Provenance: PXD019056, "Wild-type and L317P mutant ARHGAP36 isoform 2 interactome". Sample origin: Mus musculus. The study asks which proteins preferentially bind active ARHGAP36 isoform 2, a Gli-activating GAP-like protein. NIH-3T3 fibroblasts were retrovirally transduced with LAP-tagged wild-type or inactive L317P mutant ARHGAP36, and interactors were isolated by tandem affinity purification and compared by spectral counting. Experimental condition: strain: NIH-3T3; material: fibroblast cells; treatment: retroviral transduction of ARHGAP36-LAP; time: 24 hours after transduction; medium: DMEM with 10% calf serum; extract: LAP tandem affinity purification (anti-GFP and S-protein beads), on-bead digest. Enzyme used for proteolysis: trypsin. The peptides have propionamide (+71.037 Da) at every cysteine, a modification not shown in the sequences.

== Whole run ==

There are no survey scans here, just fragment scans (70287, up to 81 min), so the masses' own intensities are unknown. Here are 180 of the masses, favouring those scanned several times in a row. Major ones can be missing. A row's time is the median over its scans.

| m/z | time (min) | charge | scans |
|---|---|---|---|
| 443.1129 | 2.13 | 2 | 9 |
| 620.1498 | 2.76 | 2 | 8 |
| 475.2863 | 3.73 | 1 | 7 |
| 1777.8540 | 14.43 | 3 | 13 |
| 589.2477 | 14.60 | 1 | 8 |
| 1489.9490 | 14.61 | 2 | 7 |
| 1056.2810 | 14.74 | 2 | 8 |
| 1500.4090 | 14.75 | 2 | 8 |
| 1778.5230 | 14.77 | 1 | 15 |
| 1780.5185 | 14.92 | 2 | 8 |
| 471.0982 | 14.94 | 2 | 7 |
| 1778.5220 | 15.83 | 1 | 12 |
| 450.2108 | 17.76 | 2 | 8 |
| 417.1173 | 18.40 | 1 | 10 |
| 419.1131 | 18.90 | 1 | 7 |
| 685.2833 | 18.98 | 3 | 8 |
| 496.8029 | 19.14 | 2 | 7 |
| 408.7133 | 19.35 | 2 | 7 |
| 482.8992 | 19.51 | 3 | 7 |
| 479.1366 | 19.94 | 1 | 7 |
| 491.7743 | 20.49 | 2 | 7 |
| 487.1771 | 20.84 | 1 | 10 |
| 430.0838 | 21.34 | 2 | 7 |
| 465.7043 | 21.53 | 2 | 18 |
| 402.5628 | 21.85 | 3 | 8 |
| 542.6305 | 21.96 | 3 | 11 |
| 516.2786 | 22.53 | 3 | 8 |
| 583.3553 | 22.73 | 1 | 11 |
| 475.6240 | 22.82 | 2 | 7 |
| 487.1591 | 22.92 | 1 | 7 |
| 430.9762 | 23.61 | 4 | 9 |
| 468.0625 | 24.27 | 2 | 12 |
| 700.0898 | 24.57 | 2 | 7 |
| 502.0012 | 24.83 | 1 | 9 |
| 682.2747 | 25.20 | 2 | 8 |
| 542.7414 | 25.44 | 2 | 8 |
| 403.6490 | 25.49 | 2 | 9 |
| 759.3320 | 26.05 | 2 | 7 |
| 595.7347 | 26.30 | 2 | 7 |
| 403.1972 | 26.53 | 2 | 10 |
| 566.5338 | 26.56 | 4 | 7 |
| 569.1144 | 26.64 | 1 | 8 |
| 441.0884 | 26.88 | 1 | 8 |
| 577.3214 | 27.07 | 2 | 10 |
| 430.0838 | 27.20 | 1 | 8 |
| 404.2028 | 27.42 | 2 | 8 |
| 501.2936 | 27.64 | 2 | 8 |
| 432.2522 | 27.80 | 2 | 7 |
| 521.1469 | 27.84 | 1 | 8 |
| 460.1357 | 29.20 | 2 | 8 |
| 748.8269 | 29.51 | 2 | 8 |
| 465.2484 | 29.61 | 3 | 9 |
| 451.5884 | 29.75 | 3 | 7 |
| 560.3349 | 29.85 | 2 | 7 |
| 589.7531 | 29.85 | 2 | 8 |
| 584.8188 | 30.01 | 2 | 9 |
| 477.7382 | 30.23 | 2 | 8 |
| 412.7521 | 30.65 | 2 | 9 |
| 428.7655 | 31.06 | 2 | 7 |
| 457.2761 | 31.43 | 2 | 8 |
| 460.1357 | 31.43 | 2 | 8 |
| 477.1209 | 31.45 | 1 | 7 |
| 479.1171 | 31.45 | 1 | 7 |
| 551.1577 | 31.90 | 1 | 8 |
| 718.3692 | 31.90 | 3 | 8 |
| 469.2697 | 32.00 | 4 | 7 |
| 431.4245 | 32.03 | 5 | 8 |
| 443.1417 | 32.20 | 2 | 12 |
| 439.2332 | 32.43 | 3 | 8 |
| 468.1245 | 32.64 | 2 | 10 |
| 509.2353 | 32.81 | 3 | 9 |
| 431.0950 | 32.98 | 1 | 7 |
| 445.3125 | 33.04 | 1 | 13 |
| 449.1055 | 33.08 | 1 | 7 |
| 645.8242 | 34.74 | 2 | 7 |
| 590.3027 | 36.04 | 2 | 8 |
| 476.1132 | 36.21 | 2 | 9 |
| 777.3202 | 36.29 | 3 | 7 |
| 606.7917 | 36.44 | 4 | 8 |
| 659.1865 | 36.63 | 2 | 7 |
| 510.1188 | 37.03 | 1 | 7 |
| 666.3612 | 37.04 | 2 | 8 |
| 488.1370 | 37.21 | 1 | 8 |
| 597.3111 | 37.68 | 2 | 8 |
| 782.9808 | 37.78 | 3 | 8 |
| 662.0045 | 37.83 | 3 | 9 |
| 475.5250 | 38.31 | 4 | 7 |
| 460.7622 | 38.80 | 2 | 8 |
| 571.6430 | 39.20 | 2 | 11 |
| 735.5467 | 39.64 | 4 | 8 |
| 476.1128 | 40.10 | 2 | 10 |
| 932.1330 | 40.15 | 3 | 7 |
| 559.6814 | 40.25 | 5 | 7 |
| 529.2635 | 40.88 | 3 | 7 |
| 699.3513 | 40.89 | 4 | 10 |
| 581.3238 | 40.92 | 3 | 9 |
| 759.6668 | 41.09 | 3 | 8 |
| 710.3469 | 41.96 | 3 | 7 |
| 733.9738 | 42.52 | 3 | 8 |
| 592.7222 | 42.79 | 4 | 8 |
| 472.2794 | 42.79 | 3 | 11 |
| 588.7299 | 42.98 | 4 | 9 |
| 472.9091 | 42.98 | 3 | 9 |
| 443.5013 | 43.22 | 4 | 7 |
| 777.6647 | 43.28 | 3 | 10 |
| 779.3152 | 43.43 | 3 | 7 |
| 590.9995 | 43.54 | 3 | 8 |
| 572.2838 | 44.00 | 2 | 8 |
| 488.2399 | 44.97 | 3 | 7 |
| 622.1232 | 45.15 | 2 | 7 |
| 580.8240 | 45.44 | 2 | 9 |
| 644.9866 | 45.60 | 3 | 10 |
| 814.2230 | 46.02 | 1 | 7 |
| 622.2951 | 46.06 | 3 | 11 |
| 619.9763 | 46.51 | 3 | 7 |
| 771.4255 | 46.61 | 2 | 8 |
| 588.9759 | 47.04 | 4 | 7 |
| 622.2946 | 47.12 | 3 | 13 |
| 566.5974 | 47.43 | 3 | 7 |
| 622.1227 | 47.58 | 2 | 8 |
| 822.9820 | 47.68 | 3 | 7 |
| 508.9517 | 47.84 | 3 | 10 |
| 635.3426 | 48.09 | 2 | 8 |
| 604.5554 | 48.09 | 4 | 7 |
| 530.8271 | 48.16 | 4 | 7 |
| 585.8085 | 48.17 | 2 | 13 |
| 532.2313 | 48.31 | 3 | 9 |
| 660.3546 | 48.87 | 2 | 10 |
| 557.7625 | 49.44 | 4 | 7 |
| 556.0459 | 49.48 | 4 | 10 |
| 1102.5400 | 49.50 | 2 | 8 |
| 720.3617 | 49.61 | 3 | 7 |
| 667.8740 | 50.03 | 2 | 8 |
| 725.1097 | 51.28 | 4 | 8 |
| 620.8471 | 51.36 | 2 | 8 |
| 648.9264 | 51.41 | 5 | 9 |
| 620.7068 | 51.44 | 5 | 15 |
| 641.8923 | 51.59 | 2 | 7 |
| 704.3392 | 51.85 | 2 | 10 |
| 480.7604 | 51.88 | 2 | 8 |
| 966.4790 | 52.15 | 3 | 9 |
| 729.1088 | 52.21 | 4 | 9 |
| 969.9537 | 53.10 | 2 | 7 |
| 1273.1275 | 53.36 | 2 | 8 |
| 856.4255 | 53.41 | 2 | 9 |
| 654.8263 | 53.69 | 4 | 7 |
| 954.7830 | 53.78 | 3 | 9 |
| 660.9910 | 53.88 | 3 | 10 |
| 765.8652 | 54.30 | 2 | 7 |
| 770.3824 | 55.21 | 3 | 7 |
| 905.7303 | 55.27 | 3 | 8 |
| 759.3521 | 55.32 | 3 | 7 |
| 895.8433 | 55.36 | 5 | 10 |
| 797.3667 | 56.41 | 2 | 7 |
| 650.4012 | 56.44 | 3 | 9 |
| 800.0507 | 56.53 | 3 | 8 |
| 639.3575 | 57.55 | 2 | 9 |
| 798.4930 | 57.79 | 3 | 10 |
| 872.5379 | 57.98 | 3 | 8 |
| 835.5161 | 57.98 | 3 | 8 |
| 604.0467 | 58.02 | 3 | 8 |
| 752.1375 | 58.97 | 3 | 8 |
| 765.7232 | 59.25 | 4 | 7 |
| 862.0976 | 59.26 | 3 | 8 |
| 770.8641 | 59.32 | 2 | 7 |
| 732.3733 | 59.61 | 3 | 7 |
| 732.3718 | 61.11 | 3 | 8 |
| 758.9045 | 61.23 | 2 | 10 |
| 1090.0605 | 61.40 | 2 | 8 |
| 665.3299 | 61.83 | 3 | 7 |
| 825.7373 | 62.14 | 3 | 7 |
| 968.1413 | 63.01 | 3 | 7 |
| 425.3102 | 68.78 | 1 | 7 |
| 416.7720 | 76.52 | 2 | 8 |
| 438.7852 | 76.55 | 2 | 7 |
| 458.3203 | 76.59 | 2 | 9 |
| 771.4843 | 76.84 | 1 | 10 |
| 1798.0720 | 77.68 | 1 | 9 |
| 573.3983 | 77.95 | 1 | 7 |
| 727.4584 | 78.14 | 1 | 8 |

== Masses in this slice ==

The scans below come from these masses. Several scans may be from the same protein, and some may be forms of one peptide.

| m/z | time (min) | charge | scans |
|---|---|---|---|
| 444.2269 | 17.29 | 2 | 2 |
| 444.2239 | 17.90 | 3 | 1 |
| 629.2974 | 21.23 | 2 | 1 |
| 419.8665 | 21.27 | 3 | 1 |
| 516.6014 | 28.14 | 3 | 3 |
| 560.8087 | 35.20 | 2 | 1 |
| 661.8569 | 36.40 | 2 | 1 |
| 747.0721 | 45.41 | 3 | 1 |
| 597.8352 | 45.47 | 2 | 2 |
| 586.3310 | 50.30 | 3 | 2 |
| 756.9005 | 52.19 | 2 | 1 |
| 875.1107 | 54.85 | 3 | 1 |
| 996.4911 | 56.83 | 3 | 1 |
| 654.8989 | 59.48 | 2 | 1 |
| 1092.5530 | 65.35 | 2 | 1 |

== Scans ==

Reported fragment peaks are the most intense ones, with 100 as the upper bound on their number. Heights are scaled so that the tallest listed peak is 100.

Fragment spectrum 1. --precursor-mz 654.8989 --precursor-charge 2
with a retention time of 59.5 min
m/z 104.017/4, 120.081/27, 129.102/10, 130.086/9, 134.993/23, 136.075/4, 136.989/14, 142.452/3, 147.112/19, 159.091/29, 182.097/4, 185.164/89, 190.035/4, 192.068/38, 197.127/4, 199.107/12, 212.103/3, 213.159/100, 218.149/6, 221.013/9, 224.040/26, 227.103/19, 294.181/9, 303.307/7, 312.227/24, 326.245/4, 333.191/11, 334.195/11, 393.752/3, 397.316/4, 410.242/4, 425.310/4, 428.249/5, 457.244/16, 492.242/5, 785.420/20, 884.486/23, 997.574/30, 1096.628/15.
Annotation: 213.159 = b_2, 185.164 = a_2, 997.574 = y_8, 120.081 = imm F, 312.227 = b_3, 884.486 = y_7, 785.420 = y_6, 147.112 = y_1, 457.244 = y_3, 1096.628 = y_9, 129.102 = y_1-18, 294.181 = y_2, 130.086 = y_1-17, 492.242 = int(NTIY), 428.249 = int(LVNT), 326.245 = int(LVL), 136.075 = imm Y, 425.310 = b_4, 397.316 = a_4
Call: VLVLVNTIYFK
How sure: near certain
Source protein: Antithrombin-III (SERPINC1, P41361, Bos taurus), a common contaminant

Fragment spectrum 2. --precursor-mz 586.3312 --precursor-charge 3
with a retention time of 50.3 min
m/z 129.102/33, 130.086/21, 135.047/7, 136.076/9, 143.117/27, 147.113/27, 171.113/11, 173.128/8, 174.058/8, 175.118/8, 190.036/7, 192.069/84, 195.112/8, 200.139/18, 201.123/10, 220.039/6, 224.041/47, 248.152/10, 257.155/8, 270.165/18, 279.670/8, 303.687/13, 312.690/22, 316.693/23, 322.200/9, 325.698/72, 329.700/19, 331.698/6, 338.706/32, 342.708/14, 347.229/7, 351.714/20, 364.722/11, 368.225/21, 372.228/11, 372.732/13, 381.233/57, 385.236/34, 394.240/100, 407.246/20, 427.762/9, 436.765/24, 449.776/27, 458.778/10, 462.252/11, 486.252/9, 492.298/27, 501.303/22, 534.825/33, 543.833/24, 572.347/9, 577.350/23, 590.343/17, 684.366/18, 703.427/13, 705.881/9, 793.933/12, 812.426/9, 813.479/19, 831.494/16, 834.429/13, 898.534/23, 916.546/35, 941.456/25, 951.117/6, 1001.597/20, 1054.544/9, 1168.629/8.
Annotation: 129.102 = y_1-18, 143.117 = a_2, 147.113 = y_1, 941.456 = b_8, 130.086 = y_1-17, 684.366 = b_6, 590.343 = y_5, 703.427 = y_6, 793.933 = y_13^2, 171.113 = b_2, 462.252 = y_4, 1054.544 = b_9, 705.881 = b_12^2, 572.347 = y_5-18, 812.426 = b_7, 347.229 = y_3
Call: AVDRLEQELLKDTVK
How sure: near certain
Source protein: Coiled-coil domain-containing protein 137 (Ccdc137, Q8R0K4)

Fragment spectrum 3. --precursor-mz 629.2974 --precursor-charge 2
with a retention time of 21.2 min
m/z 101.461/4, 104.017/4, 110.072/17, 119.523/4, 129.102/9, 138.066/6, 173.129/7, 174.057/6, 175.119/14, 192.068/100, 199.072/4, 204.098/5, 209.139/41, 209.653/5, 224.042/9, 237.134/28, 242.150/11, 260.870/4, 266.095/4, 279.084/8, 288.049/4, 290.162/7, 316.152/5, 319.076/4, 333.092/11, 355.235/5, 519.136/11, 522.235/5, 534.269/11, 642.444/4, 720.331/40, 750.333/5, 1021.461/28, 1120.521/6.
Annotation: 209.139 = a_2, 237.134 = b_2, 1021.461 = y_9, 110.072 = imm H, 175.119 = y_1, 242.150 = int(VAA), 290.162 = b_3-18, 1120.521 = y_10, 316.152 = int(EVS), 750.333 = y_6, 522.235 = y_4
Call: HVAAEEVSMER
How sure: near certain
Source protein: Germinal-center associated nuclear protein (Mcm3ap, Q9WUU9)

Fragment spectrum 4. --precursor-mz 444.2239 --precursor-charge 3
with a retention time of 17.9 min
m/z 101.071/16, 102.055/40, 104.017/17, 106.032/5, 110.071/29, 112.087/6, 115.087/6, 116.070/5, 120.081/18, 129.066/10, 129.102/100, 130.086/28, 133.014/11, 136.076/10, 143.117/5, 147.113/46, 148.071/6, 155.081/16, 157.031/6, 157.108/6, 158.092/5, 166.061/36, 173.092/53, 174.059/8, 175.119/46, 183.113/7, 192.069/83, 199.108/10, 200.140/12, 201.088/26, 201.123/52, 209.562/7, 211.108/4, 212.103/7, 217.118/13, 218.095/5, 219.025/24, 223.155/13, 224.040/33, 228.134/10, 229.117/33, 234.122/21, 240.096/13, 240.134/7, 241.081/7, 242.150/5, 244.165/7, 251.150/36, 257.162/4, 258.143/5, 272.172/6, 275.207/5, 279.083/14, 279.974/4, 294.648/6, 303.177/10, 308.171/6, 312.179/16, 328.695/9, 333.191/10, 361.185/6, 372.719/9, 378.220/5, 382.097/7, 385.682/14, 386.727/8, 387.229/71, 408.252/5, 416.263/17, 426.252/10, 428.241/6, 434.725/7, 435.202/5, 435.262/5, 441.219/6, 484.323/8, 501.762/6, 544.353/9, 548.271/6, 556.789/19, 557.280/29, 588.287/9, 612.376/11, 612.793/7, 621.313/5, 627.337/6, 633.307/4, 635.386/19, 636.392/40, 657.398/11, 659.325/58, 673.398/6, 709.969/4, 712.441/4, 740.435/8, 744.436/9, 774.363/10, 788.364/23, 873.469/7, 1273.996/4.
Annotation: 173.092 = a_2, 175.119 = y_1, 102.055 = imm E, 557.280 = y_9-17^2, 201.088 = b_2, 556.789 = y_9-18^2, 416.263 = y_3, 101.071 = imm Q, 303.177 = y_2, 372.719 = y_6^2, 328.695 = y_5-17^2, 744.436 = y_6, 544.353 = y_4, 873.469 = y_7, 501.762 = y_8^2, 112.087 = imm R-17, 673.398 = y_5, 428.241 = y_7-18^2, 157.108 = y_1-18, 158.092 = y_1-17, 621.313 = y_10-18^2
Call: AEQEEAEKLQR
How sure: near certain
Source protein: Ribosome biogenesis regulatory protein homolog (Rrs1, Q9CYH6)

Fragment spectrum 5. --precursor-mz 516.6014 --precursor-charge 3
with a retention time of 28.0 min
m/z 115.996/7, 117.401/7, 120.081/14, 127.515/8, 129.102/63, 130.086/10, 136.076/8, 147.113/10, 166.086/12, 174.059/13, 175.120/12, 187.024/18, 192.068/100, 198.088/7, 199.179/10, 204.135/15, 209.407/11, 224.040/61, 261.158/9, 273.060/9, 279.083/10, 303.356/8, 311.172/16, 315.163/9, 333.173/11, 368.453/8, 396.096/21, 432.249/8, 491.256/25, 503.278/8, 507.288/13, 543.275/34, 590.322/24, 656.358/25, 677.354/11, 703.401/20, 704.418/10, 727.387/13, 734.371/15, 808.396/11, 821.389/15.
Annotation: 129.102 = y_1-18, 543.275 = b_5, 656.358 = b_6, 590.322 = y_6, 204.135 = y_2, 821.389 = y_9, 734.371 = y_8, 727.387 = b_7, 333.173 = y_3, 677.354 = y_7, 147.113 = y_1, 130.086 = y_1-17, 315.163 = b_3, 503.278 = y_5, 432.249 = y_4
Call: KADIDLASGSSAVEGK
How sure: near certain
Source protein: OTU domain-containing protein 4 (Otud4, B2RRE7)

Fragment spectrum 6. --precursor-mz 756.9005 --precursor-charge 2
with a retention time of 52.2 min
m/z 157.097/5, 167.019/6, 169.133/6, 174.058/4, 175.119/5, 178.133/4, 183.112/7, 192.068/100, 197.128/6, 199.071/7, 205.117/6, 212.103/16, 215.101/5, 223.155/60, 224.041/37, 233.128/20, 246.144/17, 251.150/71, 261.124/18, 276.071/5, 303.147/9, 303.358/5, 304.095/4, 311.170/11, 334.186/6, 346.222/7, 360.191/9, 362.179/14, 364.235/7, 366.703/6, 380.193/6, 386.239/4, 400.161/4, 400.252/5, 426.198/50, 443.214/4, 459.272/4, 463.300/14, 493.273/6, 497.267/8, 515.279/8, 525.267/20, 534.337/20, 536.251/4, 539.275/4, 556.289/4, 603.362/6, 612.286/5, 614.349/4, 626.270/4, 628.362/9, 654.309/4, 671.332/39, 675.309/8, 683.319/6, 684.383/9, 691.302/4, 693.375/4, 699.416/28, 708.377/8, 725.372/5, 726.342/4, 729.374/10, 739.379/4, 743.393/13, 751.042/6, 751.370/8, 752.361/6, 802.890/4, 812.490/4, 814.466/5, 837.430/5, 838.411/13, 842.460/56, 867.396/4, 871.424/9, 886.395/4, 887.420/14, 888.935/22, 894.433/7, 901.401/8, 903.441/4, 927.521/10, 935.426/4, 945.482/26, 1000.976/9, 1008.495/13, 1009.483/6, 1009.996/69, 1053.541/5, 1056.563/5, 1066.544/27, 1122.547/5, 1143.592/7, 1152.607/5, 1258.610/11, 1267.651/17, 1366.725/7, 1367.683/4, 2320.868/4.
Annotation: 842.460 = b_8, 671.332 = y_6, 246.144 = y_2, 1267.651 = b_12, 743.393 = b_7, 628.362 = b_6, 497.267 = b_5-18, 515.279 = b_5, 1366.725 = b_13, 725.372 = b_7-18, 1152.607 = b_11, 400.252 = b_4, 1053.541 = b_10, 814.466 = a_8, 443.214 = y_4-17, 654.309 = y_6-17
Call: SAKLDIDVPNVDVQ
How sure: near certain
Source protein: AHNAK nucleoprotein (Ahnak, E9Q616)

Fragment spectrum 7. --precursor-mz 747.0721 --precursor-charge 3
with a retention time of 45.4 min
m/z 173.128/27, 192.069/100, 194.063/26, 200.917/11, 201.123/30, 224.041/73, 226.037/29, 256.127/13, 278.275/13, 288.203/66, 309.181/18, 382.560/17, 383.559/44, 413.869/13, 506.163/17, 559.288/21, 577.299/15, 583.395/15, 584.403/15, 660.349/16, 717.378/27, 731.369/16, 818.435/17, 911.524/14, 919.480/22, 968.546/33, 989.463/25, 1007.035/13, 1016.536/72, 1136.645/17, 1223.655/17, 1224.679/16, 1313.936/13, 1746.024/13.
Annotation: 1016.536 = y_10, 288.203 = y_2, 968.546 = b_10, 201.123 = b_2, 173.128 = a_2, 717.378 = y_7, 919.480 = y_9, 1223.655 = b_13, 818.435 = y_8, 1136.645 = b_12, 583.395 = b_5, 911.524 = b_9, 256.127 = int(PAS)
Call: TVIRLPSGSGPASPTTGSAVDIR
How sure: very likely
Source protein: AHNAK nucleoprotein (Ahnak, E9Q616)

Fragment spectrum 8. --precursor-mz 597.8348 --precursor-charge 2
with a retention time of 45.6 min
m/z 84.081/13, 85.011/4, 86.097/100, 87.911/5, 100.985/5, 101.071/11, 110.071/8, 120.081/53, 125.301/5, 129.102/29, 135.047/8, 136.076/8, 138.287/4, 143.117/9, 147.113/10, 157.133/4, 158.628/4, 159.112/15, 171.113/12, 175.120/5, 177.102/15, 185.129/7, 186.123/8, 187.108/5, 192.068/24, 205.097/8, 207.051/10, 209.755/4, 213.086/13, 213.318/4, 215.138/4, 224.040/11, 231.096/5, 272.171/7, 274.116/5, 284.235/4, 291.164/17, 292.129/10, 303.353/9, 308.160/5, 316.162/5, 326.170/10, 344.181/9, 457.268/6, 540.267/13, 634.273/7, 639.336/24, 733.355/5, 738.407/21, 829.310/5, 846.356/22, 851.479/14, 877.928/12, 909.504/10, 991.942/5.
Annotation: 86.097 = imm L/I, 639.336 = y_5, 738.407 = y_6, 851.479 = y_7, 540.267 = y_4, 213.086 = b_2-18, 326.170 = b_3-18, 344.181 = b_3, 110.071 = imm H, 272.171 = y_2, 457.268 = b_4, 231.096 = b_2, 175.120 = y_1
Call: ETLLVVHMPR
How sure: near certain
Source protein: Antithrombin-III (SERPINC1, P41361, Bos taurus), a common contaminant

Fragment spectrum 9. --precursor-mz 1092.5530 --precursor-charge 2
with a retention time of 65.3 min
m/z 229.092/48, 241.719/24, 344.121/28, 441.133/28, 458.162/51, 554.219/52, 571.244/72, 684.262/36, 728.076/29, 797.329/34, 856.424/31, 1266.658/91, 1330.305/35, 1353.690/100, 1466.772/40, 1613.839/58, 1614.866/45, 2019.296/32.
Annotation: 1353.690 = y_13, 1266.658 = y_12, 571.244 = b_5, 1613.839 = y_15, 554.219 = b_5-17, 458.162 = b_4, 229.092 = b_2, 1466.772 = y_14, 856.424 = y_8, 441.133 = b_4-17, 344.121 = b_3
Call: NNDNIFLSPLSISTAFAMTK
How sure: very likely
Source protein: Antithrombin-III (SERPINC1, P41361, Bos taurus), a common contaminant

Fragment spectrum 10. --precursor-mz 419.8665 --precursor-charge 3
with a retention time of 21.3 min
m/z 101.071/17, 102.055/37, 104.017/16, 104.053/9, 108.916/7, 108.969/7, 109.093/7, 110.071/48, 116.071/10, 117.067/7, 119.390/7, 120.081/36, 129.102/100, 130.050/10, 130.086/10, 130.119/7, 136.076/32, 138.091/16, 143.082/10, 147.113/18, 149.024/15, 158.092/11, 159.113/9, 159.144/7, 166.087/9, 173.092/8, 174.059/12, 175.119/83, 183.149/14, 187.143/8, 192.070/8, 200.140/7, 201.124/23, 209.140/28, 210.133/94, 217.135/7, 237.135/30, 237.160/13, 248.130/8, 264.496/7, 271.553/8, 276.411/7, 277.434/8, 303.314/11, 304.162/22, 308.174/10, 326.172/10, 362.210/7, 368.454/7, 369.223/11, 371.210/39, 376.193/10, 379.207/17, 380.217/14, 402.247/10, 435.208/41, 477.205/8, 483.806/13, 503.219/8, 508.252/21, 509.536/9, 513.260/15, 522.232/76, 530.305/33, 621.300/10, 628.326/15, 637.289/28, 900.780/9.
Same neutral mass as scan 3, at another charge and at about the same time. Recurring here: scan 3's b_2, y_1 and y_4.
Annotation: 175.119 = y_1, 522.232 = y_4, 110.071 = imm H, 435.208 = y_3, 102.055 = imm E, 237.135 = b_2, 637.289 = b_6, 209.140 = a_2, 304.162 = y_2, 508.252 = b_5, 379.207 = b_4, 158.092 = y_1-17, 308.174 = b_3, 621.300 = y_5, 104.053 = imm M
Call: HVAAEEVSMER
How sure: near certain
Source protein: Germinal-center associated nuclear protein (Mcm3ap, Q9WUU9)

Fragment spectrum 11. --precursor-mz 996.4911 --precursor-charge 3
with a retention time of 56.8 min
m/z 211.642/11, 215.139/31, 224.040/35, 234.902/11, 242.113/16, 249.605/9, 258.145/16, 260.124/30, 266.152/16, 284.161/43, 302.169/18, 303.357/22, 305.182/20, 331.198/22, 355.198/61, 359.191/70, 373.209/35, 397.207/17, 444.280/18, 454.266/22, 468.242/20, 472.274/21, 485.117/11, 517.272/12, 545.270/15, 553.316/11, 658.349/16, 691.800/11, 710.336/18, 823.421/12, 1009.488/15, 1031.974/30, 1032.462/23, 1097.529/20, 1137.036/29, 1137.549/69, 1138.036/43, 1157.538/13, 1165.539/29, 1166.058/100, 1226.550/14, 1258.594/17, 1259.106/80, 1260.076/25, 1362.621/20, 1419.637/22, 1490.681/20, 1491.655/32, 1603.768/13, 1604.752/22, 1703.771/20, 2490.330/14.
Annotation: 359.191 = int(TSAV), 355.198 = b_4-18, 284.161 = b_3-18, 373.209 = b_4, 215.139 = b_2, 260.124 = int(TSA), 1031.974 = y_19^2, 1137.036 = y_21^2, 1165.539 = y_22^2, 454.266 = b_5-18, 1419.637 = y_13, 472.274 = b_5, 1362.621 = y_12, 305.182 = y_3, 468.242 = y_4, 1490.681 = y_14, 444.280 = a_5, 710.336 = y_6, 302.169 = b_3, 397.207 = int(PLGE), 1258.594 = y_23^2, 658.349 = b_6, 242.113 = int(TSA-18), 258.145 = int(SAV), 1009.488 = y_9, 1603.768 = y_15, 823.421 = y_7
Call: ITSAVWGPLGECVIAGHESGELNQYSAK
How sure: near certain
Source protein: Eukaryotic translation initiation factor 3 subunit I (Eif3i, Q9QZD9)

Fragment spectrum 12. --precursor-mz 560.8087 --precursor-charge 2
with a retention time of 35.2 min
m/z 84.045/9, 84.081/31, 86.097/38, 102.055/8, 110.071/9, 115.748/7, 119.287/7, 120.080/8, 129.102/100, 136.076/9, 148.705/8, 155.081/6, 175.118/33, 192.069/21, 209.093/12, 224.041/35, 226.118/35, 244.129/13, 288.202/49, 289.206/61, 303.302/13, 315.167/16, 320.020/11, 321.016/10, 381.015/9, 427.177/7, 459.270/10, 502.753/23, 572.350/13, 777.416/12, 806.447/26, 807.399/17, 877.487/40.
Annotation: 877.487 = y_8, 86.097 = imm L/I, 226.118 = b_2-18, 175.118 = y_1, 84.081 = imm K-17, 806.447 = y_7, 315.167 = b_3, 244.129 = b_2, 572.350 = y_5, 459.270 = y_4, 120.080 = imm F
Call: DKASFLNAVR
How sure: near certain
Source protein: Evolutionarily conserved signaling intermediate in Toll pathway, mitochondrial (Ecsit, Q9QZH6)

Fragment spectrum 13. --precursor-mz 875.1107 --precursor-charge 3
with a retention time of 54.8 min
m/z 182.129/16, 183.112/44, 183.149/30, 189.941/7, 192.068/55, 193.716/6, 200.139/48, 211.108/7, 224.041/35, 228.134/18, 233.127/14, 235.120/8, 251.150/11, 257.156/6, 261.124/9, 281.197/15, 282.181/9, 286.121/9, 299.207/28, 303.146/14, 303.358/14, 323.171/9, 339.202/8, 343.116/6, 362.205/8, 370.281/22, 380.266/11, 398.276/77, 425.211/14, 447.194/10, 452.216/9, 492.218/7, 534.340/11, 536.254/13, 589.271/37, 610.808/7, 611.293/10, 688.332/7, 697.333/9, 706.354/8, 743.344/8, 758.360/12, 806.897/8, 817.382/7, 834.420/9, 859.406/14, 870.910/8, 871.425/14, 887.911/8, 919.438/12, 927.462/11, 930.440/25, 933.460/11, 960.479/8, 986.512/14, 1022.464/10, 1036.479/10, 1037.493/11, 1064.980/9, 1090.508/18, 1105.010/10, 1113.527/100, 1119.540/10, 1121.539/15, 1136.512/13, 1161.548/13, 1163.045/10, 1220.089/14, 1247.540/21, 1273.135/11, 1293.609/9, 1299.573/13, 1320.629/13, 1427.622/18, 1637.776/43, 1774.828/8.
Annotation: 1113.527 = y_18^2, 398.276 = b_4, 200.139 = b_2, 183.112 = b_2-17, 1637.776 = y_12, 589.271 = int(PGPAEH), 299.207 = b_3, 370.281 = a_4, 1427.622 = y_10, 182.129 = b_2-18, 281.197 = b_3-18, 425.211 = y_3, 859.406 = y_6, 1136.512 = y_8, 1299.573 = y_9, 758.360 = y_5, 380.266 = b_4-18, 534.340 = b_6-18, 1036.479 = y_16^2, 1022.464 = y_7, 1105.010 = y_18-17^2, 611.293 = y_4, 1163.045 = y_19^2, 1064.980 = y_17^2, 323.171 = int(PGPA), 282.181 = b_3-17, 1774.828 = y_13, 339.202 = int(PLQ), 235.120 = int(HP), 887.911 = y_13^2
Call: KAVVPGPAEHPLQYNYTFWYSR
How sure: near certain
Source protein: Eukaryotic translation initiation factor 4E type 2 (Eif4e2, Q8BMB3)

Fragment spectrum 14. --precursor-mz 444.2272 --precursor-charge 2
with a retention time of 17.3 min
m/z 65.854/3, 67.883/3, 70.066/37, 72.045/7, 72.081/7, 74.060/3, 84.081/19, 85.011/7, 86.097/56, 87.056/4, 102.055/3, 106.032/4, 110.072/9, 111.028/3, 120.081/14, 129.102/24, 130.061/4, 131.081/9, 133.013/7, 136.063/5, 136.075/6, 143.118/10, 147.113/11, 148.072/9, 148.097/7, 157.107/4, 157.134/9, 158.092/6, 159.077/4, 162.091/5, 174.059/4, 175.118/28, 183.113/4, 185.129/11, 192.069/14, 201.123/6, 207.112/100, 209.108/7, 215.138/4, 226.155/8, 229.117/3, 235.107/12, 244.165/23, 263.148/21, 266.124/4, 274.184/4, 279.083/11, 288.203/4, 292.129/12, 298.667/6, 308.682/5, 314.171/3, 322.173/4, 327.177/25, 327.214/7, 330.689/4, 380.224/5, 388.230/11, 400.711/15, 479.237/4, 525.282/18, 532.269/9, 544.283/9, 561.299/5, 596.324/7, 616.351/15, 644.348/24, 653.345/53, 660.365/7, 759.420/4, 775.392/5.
Annotation: 207.112 = a_2, 653.345 = y_6, 175.118 = y_1, 327.177 = y_6^2, 263.148 = y_4^2, 400.711 = y_7^2, 120.081 = imm F, 235.107 = b_2, 292.129 = b_3, 388.230 = y_3, 110.072 = imm H, 596.324 = y_5, 72.081 = imm V, 298.667 = y_5^2, 158.092 = y_1-17, 266.124 = int(GAH), 87.056 = imm N, 274.184 = y_2, 157.107 = y_1-18
Call: SFGAHNVR
How sure: near certain
Source protein: Evolutionarily conserved signaling intermediate in Toll pathway, mitochondrial (Ecsit, Q9QZH6)

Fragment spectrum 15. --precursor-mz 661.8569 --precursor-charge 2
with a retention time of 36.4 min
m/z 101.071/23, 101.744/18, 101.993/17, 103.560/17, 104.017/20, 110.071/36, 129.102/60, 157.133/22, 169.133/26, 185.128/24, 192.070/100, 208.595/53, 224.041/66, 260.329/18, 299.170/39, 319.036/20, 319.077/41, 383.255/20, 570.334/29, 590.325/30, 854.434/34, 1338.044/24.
Annotation: 299.170 = b_3, 854.434 = y_7, 590.325 = y_5, 185.128 = b_2, 101.071 = imm Q, 157.133 = a_2
Call: ALNVAYTVSTQR
How sure: very likely
Source protein: Germinal-center associated nuclear protein (Mcm3ap, Q9WUU9)

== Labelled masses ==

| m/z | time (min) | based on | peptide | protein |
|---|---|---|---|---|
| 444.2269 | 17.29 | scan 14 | SFGAHNVR | Ecsit |
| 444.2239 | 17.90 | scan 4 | AEQEEAEKLQR | Rrs1 |
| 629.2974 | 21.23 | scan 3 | HVAAEEVSMER | Mcm3ap |
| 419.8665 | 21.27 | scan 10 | HVAAEEVSMER | Mcm3ap |
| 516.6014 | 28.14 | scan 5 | KADIDLASGSSAVEGK | Otud4 |
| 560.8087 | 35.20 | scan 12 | DKASFLNAVR | Ecsit |
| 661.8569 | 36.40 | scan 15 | ALNVAYTVSTQR | Mcm3ap |
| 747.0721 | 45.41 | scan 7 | TVIRLPSGSGPASPTTGSAVDIR | Ahnak |
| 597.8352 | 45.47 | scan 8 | ETLLVVHMPR | SERPINC1 of Bos taurus, a contaminant |
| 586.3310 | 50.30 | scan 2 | AVDRLEQELLKDTVK | Ccdc137 |
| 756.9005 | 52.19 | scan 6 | SAKLDIDVPNVDVQ | Ahnak |
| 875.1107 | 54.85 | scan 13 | KAVVPGPAEHPLQYNYTFWYSR | Eif4e2 |
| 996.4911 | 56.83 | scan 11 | ITSAVWGPLGECVIAGHESGELNQYSAK | Eif3i |
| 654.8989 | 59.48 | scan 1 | VLVLVNTIYFK | SERPINC1 of Bos taurus, a contaminant |
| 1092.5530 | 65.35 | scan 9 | NNDNIFLSPLSISTAFAMTK | SERPINC1 of Bos taurus, a contaminant |

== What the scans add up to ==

- Scans 1, 8 and 9: 3 peptides of Antithrombin-III (SERPINC1, P41361, Bos taurus), a common contaminant. These scans cover residues 105-124, 245-255 and 346-355 of its 465 residues.
- Scans 3, 10 and 15: 2 peptides of Germinal-center associated nuclear protein (Mcm3ap, Q9WUU9). These scans cover residues 877-888 and 1124-1134 of its 1971 residues.
- Scans 6 and 7: 2 peptides of AHNAK nucleoprotein (Ahnak, E9Q616). These scans cover residues 205-227 and 855-868 of its 5656 residues.
- Scans 12 and 14: 2 peptides of Evolutionarily conserved signaling intermediate in Toll pathway, mitochondrial (Ecsit, Q9QZH6). These scans cover residues 85-102 of its 435 residues.